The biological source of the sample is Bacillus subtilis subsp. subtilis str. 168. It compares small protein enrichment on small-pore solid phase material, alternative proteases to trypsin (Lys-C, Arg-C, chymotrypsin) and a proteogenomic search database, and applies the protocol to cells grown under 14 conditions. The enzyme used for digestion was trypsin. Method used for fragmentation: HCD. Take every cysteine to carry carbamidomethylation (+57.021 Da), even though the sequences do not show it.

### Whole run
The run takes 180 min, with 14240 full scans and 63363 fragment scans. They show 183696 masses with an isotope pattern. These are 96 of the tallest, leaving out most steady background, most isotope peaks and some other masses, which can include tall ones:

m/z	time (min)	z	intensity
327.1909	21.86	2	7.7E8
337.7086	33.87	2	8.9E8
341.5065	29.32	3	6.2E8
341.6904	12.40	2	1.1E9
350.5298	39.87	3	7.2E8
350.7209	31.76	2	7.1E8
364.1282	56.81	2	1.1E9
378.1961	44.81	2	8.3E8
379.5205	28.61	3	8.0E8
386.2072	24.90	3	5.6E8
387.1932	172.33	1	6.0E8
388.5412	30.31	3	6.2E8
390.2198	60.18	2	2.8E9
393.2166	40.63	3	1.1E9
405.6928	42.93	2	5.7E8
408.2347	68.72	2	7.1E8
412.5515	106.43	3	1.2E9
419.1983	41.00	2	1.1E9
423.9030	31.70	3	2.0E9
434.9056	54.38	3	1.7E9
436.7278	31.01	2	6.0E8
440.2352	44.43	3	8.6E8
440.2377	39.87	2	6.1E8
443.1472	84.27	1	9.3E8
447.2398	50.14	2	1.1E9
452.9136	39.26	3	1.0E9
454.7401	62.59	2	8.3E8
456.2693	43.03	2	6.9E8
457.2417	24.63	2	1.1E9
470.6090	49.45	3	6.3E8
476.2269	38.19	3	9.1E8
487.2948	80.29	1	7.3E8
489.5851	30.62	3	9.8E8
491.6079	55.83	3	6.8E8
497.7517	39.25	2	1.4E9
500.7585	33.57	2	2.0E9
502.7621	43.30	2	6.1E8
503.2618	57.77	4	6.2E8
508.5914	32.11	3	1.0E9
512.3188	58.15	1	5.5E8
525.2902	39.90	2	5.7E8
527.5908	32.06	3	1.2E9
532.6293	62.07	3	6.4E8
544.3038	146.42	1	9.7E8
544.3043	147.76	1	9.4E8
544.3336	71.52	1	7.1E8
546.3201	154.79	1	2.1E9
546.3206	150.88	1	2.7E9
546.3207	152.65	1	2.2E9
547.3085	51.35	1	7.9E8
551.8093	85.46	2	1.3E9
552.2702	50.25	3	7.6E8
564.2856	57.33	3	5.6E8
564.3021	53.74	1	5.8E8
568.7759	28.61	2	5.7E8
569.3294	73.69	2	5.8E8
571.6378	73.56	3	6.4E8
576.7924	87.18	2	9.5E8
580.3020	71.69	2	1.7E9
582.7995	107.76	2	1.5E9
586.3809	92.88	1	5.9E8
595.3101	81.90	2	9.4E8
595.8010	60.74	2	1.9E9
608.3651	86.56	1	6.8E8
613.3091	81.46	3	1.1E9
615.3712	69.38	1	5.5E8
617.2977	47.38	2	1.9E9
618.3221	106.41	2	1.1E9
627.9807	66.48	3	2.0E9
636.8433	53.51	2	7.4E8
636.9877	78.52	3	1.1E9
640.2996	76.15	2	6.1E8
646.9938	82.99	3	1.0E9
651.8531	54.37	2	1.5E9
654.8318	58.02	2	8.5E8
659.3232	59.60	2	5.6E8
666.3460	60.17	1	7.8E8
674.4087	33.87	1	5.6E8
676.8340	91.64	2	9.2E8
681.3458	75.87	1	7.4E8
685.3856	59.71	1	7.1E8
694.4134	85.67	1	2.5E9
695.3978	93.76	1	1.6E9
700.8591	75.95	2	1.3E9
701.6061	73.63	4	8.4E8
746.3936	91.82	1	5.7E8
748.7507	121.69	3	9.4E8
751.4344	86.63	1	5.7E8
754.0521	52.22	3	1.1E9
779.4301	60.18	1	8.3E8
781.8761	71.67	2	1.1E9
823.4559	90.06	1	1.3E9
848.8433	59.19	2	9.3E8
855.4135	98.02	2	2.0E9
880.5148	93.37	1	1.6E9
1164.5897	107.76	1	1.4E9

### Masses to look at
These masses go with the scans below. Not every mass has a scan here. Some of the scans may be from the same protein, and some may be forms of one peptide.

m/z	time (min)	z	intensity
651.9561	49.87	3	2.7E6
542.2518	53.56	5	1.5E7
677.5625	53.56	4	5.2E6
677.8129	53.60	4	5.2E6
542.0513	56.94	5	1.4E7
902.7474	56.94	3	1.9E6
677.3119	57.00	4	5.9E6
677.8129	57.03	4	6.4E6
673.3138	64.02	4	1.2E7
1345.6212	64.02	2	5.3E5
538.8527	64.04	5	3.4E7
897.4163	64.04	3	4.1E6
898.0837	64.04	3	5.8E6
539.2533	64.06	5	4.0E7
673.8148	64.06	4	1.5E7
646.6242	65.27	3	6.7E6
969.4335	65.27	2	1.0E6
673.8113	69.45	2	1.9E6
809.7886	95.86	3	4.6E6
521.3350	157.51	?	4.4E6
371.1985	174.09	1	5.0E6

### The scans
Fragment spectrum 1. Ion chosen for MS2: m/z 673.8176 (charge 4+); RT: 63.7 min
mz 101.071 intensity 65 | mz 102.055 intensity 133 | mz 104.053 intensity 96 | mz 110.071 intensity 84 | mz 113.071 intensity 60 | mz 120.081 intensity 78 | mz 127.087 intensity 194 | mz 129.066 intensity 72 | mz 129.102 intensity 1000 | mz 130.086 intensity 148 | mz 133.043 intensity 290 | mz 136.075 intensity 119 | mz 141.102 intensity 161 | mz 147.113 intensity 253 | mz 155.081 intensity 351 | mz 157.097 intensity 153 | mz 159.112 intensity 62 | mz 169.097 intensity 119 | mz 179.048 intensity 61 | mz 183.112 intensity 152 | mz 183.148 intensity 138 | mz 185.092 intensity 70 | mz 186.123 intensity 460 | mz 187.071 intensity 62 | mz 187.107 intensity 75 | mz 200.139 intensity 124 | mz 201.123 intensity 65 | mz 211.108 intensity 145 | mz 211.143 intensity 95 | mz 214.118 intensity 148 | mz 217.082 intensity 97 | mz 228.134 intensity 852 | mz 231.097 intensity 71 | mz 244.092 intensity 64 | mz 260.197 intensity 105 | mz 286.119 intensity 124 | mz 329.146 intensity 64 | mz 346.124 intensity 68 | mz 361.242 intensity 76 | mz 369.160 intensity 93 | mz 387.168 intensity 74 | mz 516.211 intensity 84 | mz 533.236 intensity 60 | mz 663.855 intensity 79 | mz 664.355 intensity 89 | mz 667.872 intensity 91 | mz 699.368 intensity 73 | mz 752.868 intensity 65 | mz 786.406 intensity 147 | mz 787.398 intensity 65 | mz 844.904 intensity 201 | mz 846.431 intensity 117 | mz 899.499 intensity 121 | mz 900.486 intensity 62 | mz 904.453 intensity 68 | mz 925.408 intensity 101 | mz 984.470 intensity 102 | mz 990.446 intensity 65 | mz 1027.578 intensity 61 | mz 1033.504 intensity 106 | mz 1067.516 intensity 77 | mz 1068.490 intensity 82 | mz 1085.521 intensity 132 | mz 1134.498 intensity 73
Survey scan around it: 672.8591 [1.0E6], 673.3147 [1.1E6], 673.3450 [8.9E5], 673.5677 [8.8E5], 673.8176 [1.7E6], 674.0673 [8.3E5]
Peak labels: Imm-E (102.06), Imm-M (104.05), Imm-H (110.07), y1-H2O+ (129.10), y1-NH3+ (130.09), Imm-C(cam) (133.04), y1+ (147.11), a2+ (200.14), b2-NH3+ (211.11), b2+ (228.13), PGM internal (286.12), PGMT internal (387.17), PGMTE internal (516.21), y11-H2O++ (663.86), y11-H2O++ isotope (664.36), y5+ (699.37), y12++ (752.87), y6+ (786.41), y14++ (844.90), y7+ (899.50), y8+ (1027.58), b20-NH3++ (1134.50)
Candidate sequences:
- LNVPGMTECPSCGEMKLSHRVCK at M+2 [probable, 90%]

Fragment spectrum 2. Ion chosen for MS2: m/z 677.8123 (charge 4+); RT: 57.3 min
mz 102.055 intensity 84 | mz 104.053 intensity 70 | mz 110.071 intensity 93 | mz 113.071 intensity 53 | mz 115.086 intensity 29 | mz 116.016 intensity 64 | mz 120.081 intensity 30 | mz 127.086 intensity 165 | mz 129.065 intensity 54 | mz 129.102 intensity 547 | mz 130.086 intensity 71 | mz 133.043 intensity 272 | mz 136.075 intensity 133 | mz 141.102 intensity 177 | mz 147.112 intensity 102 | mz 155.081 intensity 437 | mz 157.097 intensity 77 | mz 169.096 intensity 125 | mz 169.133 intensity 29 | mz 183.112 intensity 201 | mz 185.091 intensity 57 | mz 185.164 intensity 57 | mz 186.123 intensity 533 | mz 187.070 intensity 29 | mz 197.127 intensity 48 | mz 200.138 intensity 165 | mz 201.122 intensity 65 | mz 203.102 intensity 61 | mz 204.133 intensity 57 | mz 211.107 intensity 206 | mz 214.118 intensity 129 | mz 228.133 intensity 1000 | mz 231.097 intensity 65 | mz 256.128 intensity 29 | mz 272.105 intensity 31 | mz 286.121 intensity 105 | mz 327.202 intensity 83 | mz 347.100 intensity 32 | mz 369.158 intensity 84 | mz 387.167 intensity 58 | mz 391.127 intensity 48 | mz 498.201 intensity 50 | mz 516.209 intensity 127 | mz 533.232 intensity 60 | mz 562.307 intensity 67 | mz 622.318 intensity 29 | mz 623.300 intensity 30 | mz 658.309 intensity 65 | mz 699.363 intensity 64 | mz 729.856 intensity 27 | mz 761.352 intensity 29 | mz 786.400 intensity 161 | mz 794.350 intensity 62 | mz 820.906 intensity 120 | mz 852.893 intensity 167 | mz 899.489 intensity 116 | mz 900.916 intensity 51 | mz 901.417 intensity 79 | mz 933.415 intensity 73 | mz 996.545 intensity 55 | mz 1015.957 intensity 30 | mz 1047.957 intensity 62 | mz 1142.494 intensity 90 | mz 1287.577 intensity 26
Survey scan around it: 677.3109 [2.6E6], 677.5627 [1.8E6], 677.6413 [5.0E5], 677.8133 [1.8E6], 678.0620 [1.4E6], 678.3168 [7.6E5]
Peak labels: Imm-E (102.06), Imm-M (104.05), Imm-H (110.07), y1-H2O+ (129.10), y1-NH3+ (130.09), Imm-C(cam) (133.04), y1+ (147.11), a2+ (200.14), b2-NH3+ (211.11), b2+ (228.13), PGM internal (286.12), b3+ (327.20), CGE internal (347.10), PGMT internal (387.17), TEC internal (391.13), PGMTE internal (516.21), y4+ (562.31), y5+ (699.36), y6+ (786.40), y14++ (852.89), y7+ (899.49), y17-CH4SO++ (1015.96), y17++ (1047.96), b20-NH3++ (1142.49)
Candidate sequences:
- LNVPGMTECPSCGEM[+15.9949]KLSHRVCK at M+2 [probable, 90%]

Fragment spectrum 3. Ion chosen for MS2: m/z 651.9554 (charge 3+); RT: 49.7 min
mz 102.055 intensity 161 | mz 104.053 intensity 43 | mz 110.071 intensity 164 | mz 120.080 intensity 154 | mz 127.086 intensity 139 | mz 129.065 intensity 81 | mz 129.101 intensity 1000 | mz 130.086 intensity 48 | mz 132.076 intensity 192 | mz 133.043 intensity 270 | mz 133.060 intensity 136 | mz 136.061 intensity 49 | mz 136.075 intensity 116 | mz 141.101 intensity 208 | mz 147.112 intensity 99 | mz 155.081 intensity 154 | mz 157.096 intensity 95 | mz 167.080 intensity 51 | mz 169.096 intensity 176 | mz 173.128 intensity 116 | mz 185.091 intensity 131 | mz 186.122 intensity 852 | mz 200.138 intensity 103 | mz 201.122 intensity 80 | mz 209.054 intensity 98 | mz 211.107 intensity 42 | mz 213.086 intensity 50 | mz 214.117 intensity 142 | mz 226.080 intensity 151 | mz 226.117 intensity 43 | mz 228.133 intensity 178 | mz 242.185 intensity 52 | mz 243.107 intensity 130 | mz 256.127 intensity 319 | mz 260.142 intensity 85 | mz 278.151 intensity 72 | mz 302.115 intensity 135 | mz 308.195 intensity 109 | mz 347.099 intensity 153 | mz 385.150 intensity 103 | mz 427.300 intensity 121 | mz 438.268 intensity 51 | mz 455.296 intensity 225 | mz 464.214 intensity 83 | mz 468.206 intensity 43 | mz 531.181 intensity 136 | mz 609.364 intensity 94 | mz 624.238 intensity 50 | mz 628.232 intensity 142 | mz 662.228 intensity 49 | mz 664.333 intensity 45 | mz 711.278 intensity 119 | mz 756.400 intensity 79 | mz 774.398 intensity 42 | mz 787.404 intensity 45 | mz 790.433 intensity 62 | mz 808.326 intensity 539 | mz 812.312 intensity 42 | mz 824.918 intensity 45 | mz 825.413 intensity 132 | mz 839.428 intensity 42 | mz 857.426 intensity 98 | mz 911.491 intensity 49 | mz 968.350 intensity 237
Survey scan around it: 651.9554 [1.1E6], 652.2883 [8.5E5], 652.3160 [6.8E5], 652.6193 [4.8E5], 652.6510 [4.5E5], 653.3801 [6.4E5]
Peak labels: Imm-E (102.06), Imm-M (104.05), y1-H2O+ (129.10), y1-NH3+ (130.09), Imm-C(cam) (133.04), y1+ (147.11), b2+ (242.19), y2-H2O+ (260.14), y2+ (278.15), PGM[+15.9949] internal (302.12), CGE internal (347.10), a4+ (427.30), b4-NH3+ (438.27), b4+ (455.30), y4+ (464.21), PSCGE internal (531.18), b6+ (609.36), y5+ (624.24), y6+ (711.28), b7+ (756.40), y7+ (808.33), b8-H2O+ (839.43), y8+ (968.35)
Candidate sequences:
- KLNVPGM[+15.9949]TECPSCGEMK [secure, 98%]

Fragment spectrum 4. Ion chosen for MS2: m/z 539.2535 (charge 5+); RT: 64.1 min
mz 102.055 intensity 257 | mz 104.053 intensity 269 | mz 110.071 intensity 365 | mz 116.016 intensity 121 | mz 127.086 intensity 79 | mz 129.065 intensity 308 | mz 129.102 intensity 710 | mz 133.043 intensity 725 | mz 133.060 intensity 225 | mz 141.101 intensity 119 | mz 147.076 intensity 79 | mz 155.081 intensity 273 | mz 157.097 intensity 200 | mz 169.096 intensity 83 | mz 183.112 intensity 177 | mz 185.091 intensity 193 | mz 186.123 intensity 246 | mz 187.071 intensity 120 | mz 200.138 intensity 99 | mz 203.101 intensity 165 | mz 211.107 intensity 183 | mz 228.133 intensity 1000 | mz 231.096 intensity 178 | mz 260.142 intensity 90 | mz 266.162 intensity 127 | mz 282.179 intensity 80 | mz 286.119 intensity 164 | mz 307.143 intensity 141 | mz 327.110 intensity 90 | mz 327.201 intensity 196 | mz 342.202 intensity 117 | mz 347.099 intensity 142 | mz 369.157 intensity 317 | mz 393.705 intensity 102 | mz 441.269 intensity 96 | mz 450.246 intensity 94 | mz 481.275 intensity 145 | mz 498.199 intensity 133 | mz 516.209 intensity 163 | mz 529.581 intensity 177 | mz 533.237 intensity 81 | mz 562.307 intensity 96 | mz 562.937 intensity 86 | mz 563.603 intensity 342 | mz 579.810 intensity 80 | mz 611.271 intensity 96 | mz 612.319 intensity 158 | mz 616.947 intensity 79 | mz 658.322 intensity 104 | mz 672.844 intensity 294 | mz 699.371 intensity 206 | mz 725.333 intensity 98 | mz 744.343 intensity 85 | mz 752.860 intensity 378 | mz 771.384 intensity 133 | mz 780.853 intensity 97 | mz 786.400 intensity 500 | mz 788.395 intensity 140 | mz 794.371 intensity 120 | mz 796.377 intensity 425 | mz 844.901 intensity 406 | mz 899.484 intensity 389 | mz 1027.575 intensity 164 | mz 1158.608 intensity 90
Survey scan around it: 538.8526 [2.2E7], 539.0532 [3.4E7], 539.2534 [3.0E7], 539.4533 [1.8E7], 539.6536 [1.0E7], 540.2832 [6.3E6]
Peak labels: Imm-E (102.06), Imm-M (104.05), Imm-H (110.07), PG-CO internal (127.09), y1-H2O+ (129.10), Imm-C(cam) (133.04), PG internal (155.08), PS-CO internal (157.10), PS internal (185.09), GE internal (187.07), a2+ (200.14), TE-CO internal (203.10), b2-NH3+ (211.11), b2+ (228.13), TE internal (231.10), MK internal (260.14), PGM internal (286.12), y2+ (307.14), b3+ (327.20), CGE internal (347.10), y6++ (393.71), y7++ (450.25), b5+ (481.28), PGMTE internal (516.21), y4+ (562.31), y14+++ (563.60), y9++ (579.81), b6+ (612.32), y15+++ (616.95), y11++ (672.84), y5+ (699.37), y12-NH3++ (744.34), y12++ (752.86), y6+ (786.40), y13++ (796.38), y14++ (844.90), y7+ (899.48), y8+ (1027.58), y9+ (1158.61)
Candidate sequences:
- LNVPGMTECPSCGEMKLSHRVCK at M+2 [secure, 99%]

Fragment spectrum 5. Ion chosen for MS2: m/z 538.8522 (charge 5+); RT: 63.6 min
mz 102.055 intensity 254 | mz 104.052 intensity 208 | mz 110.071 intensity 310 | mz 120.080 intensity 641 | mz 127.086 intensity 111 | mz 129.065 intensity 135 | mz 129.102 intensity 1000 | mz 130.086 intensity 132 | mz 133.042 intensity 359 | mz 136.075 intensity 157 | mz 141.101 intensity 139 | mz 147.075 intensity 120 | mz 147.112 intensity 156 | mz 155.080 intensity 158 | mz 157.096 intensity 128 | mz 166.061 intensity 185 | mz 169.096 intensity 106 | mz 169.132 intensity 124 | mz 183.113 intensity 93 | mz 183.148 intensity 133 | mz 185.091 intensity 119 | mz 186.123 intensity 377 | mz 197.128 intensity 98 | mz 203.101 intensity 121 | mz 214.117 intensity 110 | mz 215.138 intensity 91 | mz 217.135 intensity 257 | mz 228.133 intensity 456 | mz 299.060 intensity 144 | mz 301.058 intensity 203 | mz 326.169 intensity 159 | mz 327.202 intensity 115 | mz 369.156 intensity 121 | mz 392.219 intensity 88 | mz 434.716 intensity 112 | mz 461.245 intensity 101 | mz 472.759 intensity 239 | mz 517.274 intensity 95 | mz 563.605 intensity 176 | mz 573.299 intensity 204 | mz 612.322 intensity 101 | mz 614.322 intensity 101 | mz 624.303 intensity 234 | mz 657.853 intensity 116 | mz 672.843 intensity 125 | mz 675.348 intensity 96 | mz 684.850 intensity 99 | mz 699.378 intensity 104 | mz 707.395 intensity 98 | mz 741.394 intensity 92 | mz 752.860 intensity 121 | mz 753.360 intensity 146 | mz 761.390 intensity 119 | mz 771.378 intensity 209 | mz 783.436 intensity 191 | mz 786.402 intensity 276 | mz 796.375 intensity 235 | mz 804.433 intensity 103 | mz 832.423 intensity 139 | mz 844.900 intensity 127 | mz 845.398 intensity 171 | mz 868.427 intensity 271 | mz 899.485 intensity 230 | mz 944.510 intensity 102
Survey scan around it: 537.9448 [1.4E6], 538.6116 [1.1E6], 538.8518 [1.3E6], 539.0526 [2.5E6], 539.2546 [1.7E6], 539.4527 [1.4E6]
Peak labels: Imm-E (102.06), Imm-M (104.05), Imm-H (110.07), y1-H2O+ (129.10), y1-NH3+ (130.09), Imm-C(cam) (133.04), y1+ (147.11), b2+ (228.13), b3+ (327.20), y14+++ (563.61), b6+ (612.32), y11++ (672.84), y5+ (699.38), y12++ (752.86), y12++ isotope (753.36), y6+ (786.40), y13++ (796.38), y14++ (844.90), y14++ isotope (845.40), y7+ (899.49)
Candidate sequences:
- LNVPGMTECPSCGEMKLSHRVCK [secure, 99%]

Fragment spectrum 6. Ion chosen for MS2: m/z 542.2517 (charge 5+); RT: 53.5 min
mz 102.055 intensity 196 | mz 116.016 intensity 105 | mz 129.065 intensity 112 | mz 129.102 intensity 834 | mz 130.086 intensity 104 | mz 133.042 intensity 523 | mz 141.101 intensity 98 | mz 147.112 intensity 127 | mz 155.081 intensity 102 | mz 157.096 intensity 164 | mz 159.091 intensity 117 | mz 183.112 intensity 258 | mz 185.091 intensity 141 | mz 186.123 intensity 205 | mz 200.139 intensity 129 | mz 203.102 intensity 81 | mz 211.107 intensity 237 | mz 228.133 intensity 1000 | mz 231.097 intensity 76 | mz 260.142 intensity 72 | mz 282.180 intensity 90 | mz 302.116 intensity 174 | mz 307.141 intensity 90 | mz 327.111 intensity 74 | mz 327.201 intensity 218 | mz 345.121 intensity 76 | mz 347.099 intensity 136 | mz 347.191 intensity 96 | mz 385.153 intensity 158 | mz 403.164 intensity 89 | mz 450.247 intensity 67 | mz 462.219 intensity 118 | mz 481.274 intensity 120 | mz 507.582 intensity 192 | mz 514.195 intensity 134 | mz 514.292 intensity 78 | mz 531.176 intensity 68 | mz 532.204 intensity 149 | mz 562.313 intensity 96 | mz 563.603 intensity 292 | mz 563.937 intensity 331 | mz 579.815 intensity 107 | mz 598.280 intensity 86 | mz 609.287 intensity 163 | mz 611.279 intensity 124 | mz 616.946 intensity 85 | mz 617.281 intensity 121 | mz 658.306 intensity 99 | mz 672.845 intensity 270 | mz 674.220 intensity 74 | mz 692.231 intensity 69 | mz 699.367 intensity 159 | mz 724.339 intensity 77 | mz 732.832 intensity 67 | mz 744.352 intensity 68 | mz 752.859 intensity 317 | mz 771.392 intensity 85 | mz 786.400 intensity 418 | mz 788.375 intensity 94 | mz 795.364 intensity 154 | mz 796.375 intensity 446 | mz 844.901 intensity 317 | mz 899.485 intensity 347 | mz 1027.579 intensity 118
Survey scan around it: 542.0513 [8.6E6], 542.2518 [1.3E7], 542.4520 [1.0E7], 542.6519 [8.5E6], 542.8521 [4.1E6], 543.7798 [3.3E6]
Peak labels: Imm-E (102.06), y1-H2O+ (129.10), y1-NH3+ (130.09), Imm-C(cam) (133.04), y1+ (147.11), PG internal (155.08), PS-CO internal (157.10), PS internal (185.09), a2+ (200.14), TE-CO internal (203.10), b2-NH3+ (211.11), b2+ (228.13), TE internal (231.10), MK internal (260.14), PGM[+15.9949] internal (302.12), y2+ (307.14), CPS-H2O internal (327.11), b3+ (327.20), CPS internal (345.12), CGE internal (347.10), PGM[+15.9949]T internal (403.16), y7++ (450.25), b5+ (481.27), y8++ (514.29), PGM[+15.9949]TE internal (532.20), y4+ (562.31), y14+++ (563.60), y14+++ isotope (563.94), y9++ (579.82), b6-NH3+ (611.28), y15+++ (616.95), y15+++ isotope (617.28), y11++ (672.85), PGM[+15.9949]TEC internal (692.23), y5+ (699.37), y12-NH3++ (744.35), y12++ (752.86), y6+ (786.40), y13++ (796.38), y14++ (844.90), y7+ (899.49), y8+ (1027.58)
Candidate sequences:
- LNVPGM[+15.9949]TECPSCGEMKLSHRVCK at M+1 [secure, 98%]

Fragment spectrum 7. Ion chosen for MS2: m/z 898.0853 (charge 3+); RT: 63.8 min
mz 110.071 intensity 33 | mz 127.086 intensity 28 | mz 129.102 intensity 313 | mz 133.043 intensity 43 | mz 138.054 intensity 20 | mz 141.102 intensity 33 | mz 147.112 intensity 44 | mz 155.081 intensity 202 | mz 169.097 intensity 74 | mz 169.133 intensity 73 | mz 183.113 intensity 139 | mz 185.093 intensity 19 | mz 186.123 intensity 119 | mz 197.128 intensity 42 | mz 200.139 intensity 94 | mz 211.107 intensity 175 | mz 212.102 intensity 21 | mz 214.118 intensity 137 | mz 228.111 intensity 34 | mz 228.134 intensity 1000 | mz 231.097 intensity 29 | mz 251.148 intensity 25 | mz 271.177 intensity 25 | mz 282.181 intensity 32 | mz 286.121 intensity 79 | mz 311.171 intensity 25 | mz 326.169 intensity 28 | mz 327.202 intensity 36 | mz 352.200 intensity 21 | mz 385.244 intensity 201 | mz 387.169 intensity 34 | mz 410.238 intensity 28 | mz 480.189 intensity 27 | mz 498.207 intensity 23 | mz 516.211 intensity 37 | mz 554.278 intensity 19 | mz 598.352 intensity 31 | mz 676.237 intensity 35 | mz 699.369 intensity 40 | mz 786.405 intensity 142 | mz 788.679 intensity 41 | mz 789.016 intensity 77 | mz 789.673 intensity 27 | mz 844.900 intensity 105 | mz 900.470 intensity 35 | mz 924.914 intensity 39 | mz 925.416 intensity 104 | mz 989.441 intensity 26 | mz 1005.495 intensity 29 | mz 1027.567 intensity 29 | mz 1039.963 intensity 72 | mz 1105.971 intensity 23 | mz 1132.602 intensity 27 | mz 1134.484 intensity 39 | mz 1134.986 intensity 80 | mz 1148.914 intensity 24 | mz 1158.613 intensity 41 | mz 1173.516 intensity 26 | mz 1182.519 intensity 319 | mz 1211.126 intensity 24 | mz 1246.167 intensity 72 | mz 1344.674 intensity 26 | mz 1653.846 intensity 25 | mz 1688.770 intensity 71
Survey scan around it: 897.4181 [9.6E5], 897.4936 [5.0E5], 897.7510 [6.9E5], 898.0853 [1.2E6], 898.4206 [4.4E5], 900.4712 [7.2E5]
Peak labels: Imm-H (110.07), PG-CO internal (127.09), y1-H2O+ (129.10), Imm-C(cam) (133.04), y1+ (147.11), PG internal (155.08), VP-CO internal (169.13), NV-CO internal (186.12), VP internal (197.13), a2+ (200.14), b2-NH3+ (211.11), NV internal (214.12), b2+ (228.13), TE internal (231.10), PGM internal (286.12), NVP internal (311.17), b3+ (327.20), PGMT internal (387.17), PGMTE internal (516.21), PGMTEC internal (676.24), y5+ (699.37), y6+ (786.41), y20+++ (788.68), y20+++ isotope (789.02), y14++ (844.90), y15++ (924.91), y15++ isotope (925.42), y16++ (989.44), y8+ (1027.57), y17++ (1039.96), b20-NH3++ (1134.48), b20-NH3++ isotope (1134.99), y9+ (1158.61), y20-H2O++ (1173.52), y20++ (1182.52), y11+ (1344.67), y14+ (1688.77)
Candidate sequences:
- LNVPGMTECPSCGEMKLSHRVCK at M+2 [secure, 99%]

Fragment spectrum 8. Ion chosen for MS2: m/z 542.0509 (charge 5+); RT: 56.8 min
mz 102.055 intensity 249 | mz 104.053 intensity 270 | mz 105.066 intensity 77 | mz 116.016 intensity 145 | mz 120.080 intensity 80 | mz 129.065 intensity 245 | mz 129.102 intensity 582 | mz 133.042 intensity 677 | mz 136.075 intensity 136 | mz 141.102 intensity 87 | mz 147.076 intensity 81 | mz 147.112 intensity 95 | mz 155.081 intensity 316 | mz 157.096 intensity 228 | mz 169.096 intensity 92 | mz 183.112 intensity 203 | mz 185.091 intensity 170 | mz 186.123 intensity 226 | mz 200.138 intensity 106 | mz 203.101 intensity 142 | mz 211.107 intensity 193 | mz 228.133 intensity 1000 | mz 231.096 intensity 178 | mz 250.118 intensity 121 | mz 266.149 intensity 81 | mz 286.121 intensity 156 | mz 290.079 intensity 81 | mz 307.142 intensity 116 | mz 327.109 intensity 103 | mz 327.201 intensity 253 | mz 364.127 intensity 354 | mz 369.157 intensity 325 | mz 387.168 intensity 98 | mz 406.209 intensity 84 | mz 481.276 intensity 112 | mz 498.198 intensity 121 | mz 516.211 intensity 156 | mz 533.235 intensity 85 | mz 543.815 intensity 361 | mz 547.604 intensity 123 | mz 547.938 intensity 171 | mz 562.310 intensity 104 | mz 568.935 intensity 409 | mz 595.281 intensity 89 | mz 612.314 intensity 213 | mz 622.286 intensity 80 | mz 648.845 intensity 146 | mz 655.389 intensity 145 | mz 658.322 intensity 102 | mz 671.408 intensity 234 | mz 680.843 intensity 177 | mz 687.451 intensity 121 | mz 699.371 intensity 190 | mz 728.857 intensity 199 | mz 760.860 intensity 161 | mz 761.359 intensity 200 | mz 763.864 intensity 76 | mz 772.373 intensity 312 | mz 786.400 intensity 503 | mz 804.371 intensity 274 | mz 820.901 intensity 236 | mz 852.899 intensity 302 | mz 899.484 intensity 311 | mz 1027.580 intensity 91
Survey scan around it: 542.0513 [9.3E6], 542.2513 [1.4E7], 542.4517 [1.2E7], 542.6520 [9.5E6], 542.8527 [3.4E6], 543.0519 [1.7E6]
Against scan 5, the neutral mass is about 15.99 Da heavier. Shared peaks include scan 5's b2+, b3+, b6+, y1+, y5+, y6+ and y7+. Moved by the same mass, divided by the ion's charge: that scan's y11++ to 680.84, y12++ to 760.86, y13++ to 804.37, y14++ to 852.90, y14+++ to 568.94.
Peak labels: Imm-E (102.06), Imm-M (104.05), y1-H2O+ (129.10), Imm-C(cam) (133.04), y1+ (147.11), a2+ (200.14), b2-NH3+ (211.11), b2+ (228.13), PGM internal (286.12), y2+ (307.14), b3+ (327.20), PGMT internal (387.17), y3+ (406.21), b5+ (481.28), PGMTE internal (516.21), y4+ (562.31), y14+++ (568.94), b6-NH3+ (595.28), b6+ (612.31), y11-CH4SO++ (648.85), y11++ (680.84), y5+ (699.37), y12-CH4SO++ (728.86), y12++ (760.86), y12++ isotope (761.36), y13-CH4SO++ (772.37), y6+ (786.40), y13++ (804.37), y14-CH4SO++ (820.90), y14++ (852.90), y7+ (899.48), y8+ (1027.58)
Candidate sequences:
- LNVPGMTECPSCGEM[+15.9949]KLSHRVCK [secure, 99%]

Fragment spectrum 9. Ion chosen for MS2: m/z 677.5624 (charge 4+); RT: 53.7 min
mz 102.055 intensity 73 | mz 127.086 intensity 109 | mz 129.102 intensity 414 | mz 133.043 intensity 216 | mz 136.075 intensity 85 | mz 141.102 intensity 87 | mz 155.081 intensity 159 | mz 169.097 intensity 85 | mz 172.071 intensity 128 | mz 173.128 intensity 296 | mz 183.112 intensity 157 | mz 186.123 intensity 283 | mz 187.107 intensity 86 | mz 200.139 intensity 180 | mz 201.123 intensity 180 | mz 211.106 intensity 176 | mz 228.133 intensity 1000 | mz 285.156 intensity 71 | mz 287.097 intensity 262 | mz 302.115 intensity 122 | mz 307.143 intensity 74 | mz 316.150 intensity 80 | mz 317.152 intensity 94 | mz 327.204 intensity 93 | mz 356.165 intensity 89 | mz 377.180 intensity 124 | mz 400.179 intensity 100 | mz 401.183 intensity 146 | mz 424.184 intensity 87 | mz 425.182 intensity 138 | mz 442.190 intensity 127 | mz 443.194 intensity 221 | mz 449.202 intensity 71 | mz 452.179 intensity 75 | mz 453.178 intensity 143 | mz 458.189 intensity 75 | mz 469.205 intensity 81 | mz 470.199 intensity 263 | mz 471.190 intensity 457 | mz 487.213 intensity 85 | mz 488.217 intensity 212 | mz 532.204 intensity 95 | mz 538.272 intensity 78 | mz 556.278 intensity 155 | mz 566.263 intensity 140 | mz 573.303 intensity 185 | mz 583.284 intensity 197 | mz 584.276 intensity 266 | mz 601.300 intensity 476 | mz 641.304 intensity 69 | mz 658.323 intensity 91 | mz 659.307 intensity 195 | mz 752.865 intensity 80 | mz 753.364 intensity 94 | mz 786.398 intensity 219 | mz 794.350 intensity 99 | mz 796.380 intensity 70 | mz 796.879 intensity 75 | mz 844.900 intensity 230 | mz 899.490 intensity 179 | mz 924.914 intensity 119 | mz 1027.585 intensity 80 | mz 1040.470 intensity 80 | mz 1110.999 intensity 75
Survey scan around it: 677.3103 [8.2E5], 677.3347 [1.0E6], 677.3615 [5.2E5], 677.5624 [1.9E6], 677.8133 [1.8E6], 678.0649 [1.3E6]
Peak labels: Imm-E (102.06), y1-H2O+ (129.10), Imm-C(cam) (133.04), a2+ (200.14), b2-NH3+ (211.11), b2+ (228.13), PGM[+15.9949] internal (302.12), y2+ (307.14), b3+ (327.20), VPGM[+15.9949] internal (401.18), PGM[+15.9949]TE internal (532.20), y12++ (752.87), y12++ isotope (753.36), y6+ (786.40), y13++ (796.38), y13++ isotope (796.88), y14++ (844.90), y7+ (899.49), y15++ (924.91), y8+ (1027.59)
Candidate sequences:
- LNVPGM[+15.9949]TECPSCGEMKLSHRVCK at M+1 [probable, 85%]
- something unlisted [outside chance, 15%]

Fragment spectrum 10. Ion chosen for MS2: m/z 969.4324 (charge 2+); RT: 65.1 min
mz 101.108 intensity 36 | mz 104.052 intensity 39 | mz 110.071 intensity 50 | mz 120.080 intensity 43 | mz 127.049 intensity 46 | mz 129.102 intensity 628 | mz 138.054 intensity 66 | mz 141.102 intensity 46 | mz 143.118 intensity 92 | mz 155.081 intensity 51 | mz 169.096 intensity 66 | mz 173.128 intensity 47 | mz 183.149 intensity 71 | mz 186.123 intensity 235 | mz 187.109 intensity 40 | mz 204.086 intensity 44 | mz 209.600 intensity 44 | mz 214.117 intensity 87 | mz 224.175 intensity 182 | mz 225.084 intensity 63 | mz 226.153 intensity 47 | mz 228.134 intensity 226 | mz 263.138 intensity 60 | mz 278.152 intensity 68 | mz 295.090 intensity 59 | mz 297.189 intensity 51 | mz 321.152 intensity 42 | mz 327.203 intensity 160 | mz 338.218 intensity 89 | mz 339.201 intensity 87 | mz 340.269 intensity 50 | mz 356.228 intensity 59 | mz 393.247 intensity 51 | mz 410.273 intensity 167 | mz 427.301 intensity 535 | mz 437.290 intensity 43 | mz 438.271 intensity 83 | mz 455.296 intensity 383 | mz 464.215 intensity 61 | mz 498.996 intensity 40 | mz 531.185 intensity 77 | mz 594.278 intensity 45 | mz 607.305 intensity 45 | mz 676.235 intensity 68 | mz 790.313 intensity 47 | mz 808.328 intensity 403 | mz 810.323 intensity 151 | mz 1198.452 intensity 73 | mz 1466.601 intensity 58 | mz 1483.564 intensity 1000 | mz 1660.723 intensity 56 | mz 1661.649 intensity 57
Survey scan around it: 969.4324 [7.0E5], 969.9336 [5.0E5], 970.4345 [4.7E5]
Relative to scan 3, the neutral mass is about 15.99 Da lighter. The peaks in common include that scan's b4+, y2+, y4+ and y7+.
Peak labels: a1+ (101.11), Imm-M (104.05), y1-H2O+ (129.10), PG internal (155.08), NV-CO internal (186.12), NV internal (214.12), b2-H2O+ (224.18), LN internal (228.13), y2+ (278.15), LNV internal (327.20), b3-H2O+ (338.22), b3-NH3+ (339.20), b3+ (356.23), a4+ (427.30), b4-H2O+ (437.29), b4-NH3+ (438.27), b4+ (455.30), y4+ (464.22), PSCGE internal (531.19), PGMTEC internal (676.24), y7-H2O+ (790.31), y7+ (808.33), y10+ (1198.45), y13+ (1483.56)
Candidate sequences:
- KLNVPGMTECPSCGEMK [probable, 90%]

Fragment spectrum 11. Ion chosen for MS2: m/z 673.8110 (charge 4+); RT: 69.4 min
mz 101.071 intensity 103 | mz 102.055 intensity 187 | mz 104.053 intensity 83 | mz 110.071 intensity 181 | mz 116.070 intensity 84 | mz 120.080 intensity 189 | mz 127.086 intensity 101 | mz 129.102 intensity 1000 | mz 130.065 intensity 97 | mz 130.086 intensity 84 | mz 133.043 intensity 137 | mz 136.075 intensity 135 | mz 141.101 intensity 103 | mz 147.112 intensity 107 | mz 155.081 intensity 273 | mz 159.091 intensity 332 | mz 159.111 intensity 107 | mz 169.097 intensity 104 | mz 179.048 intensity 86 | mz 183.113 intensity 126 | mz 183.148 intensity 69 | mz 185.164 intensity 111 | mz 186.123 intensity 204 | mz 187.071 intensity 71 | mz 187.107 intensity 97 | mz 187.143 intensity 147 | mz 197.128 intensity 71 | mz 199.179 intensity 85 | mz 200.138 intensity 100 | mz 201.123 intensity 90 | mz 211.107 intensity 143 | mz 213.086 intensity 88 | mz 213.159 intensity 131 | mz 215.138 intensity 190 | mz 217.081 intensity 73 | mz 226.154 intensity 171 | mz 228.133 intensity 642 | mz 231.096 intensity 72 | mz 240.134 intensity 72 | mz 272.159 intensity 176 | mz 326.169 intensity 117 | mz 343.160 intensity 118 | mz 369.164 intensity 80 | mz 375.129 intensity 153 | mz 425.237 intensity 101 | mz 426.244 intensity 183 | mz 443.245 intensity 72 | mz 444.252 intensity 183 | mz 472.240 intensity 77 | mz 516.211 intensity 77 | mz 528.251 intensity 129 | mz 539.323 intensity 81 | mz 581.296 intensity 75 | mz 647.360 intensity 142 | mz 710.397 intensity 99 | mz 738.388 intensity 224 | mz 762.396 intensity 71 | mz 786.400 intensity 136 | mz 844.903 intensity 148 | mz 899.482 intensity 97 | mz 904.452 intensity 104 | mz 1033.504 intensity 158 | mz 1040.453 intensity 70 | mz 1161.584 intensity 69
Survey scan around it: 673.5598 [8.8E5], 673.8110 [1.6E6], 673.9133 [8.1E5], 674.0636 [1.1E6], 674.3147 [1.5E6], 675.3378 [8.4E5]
Peak labels: Imm-E (102.06), Imm-M (104.05), Imm-H (110.07), y1-H2O+ (129.10), y1-NH3+ (130.09), Imm-C(cam) (133.04), y1+ (147.11), a2+ (200.14), b2-NH3+ (211.11), b2+ (228.13), y6+ (786.40), y14++ (844.90), y7+ (899.48)
Candidate sequences:
- LNVPGMTECPSCGEMKLSHRVCK at M+2 [uncertain, 55%]
- LN[+0.9840]VPGMTECPSCGEMKLSHRVCK at M+1 [outside chance, 5%]
- something unlisted [uncertain, 40%]
Deamidation and a 13C precursor both add about 1 Da.

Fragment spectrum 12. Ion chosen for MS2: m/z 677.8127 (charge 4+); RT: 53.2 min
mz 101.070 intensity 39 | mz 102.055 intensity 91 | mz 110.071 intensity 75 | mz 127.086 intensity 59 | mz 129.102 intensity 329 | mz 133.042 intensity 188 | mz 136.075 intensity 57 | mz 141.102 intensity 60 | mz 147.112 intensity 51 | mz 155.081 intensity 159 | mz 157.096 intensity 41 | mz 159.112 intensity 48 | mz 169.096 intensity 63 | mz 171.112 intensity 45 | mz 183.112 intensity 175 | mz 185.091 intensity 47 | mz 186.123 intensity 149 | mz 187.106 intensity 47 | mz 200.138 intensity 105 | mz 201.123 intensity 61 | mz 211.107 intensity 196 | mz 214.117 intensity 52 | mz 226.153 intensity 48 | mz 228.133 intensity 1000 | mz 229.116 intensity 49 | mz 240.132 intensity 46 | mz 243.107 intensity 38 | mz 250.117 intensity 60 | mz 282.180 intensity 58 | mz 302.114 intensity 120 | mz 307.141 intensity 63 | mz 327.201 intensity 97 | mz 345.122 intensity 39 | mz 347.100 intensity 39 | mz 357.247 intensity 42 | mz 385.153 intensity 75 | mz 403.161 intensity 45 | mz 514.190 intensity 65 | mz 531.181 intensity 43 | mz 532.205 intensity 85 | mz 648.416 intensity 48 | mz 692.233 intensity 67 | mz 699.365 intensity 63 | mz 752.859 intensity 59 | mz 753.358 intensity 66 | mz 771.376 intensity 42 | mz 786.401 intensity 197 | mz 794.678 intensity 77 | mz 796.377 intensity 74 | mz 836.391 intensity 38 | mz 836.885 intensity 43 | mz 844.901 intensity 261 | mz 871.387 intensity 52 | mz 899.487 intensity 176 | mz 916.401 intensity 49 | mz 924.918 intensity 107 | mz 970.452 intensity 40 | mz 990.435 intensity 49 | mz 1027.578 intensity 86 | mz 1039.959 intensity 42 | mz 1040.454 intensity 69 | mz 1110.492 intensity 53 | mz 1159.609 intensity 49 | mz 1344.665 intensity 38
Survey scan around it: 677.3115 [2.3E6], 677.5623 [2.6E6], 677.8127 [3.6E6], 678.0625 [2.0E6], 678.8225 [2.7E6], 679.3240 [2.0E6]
Peak labels: Imm-E (102.06), Imm-H (110.07), PG-CO internal (127.09), y1-H2O+ (129.10), Imm-C(cam) (133.04), y1+ (147.11), PG internal (155.08), PS-CO internal (157.10), LS-H2O internal (183.11), PS internal (185.09), NV-CO internal (186.12), a2+ (200.14), LS internal (201.12), b2-NH3+ (211.11), NV internal (214.12), b2+ (228.13), PGM[+15.9949] internal (302.11), y2+ (307.14), b3+ (327.20), CPS internal (345.12), CGE internal (347.10), PGM[+15.9949]T internal (403.16), PSCGE internal (531.18), PGM[+15.9949]TE internal (532.21), PGM[+15.9949]TEC internal (692.23), y5+ (699.37), y12++ (752.86), y12++ isotope (753.36), y6+ (786.40), y13++ (796.38), y14-NH3++ (836.39), y14-NH3++ isotope (836.89), y14++ (844.90), y7+ (899.49), y15-NH3++ (916.40), y15++ (924.92), y8+ (1027.58), y17++ (1039.96), y17++ isotope (1040.45)
Candidate sequences:
- LNVPGM[+15.9949]TECPSCGEMKLSHRVCK at M+2 [probable, 95%]

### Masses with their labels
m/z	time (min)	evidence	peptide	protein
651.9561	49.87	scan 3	KLNVPGM[+15.9949]TECPSCGEMK	rpmF
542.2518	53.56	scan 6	LNVPGM[+15.9949]TECPSCGEMKLSHRVCK at M+1	rpmF
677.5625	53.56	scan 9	LNVPGM[+15.9949]TECPSCGEMKLSHRVCK at M+1	rpmF
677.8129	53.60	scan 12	LNVPGM[+15.9949]TECPSCGEMKLSHRVCK at M+2	rpmF
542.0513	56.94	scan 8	LNVPGMTECPSCGEM[+15.9949]KLSHRVCK	rpmF
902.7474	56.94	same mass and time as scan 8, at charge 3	LNVPGMTECPSCGEM[+15.9949]KLSHRVCK	rpmF
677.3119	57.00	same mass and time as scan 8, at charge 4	LNVPGMTECPSCGEM[+15.9949]KLSHRVCK	rpmF
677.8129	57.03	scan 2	LNVPGMTECPSCGEM[+15.9949]KLSHRVCK at M+2	rpmF
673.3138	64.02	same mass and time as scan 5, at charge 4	LNVPGMTECPSCGEMKLSHRVCK	rpmF
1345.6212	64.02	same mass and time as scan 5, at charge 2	LNVPGMTECPSCGEMKLSHRVCK	rpmF
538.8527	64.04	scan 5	LNVPGMTECPSCGEMKLSHRVCK	rpmF
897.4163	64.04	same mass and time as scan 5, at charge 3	LNVPGMTECPSCGEMKLSHRVCK	rpmF
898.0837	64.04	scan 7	LNVPGMTECPSCGEMKLSHRVCK at M+2	rpmF
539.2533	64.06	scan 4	LNVPGMTECPSCGEMKLSHRVCK at M+2	rpmF
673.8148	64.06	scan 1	LNVPGMTECPSCGEMKLSHRVCK at M+2	rpmF
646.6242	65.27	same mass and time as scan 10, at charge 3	KLNVPGMTECPSCGEMK	rpmF
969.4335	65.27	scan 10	KLNVPGMTECPSCGEMK	rpmF
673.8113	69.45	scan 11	LNVPGMTECPSCGEMKLSHRVCK at M+2 (uncertain)	rpmF, if the peptide is right
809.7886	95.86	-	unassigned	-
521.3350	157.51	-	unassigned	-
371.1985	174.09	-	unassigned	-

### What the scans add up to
- Scans 1, 2, 3, 4, 5, 6, 7, 8, 9, 10 and 12: 2 peptides of Large ribosomal subunit protein bL32 (rpmF, O34687). These scans cover residues 21-44 of its 59 residues. Scan 11 may belong here too.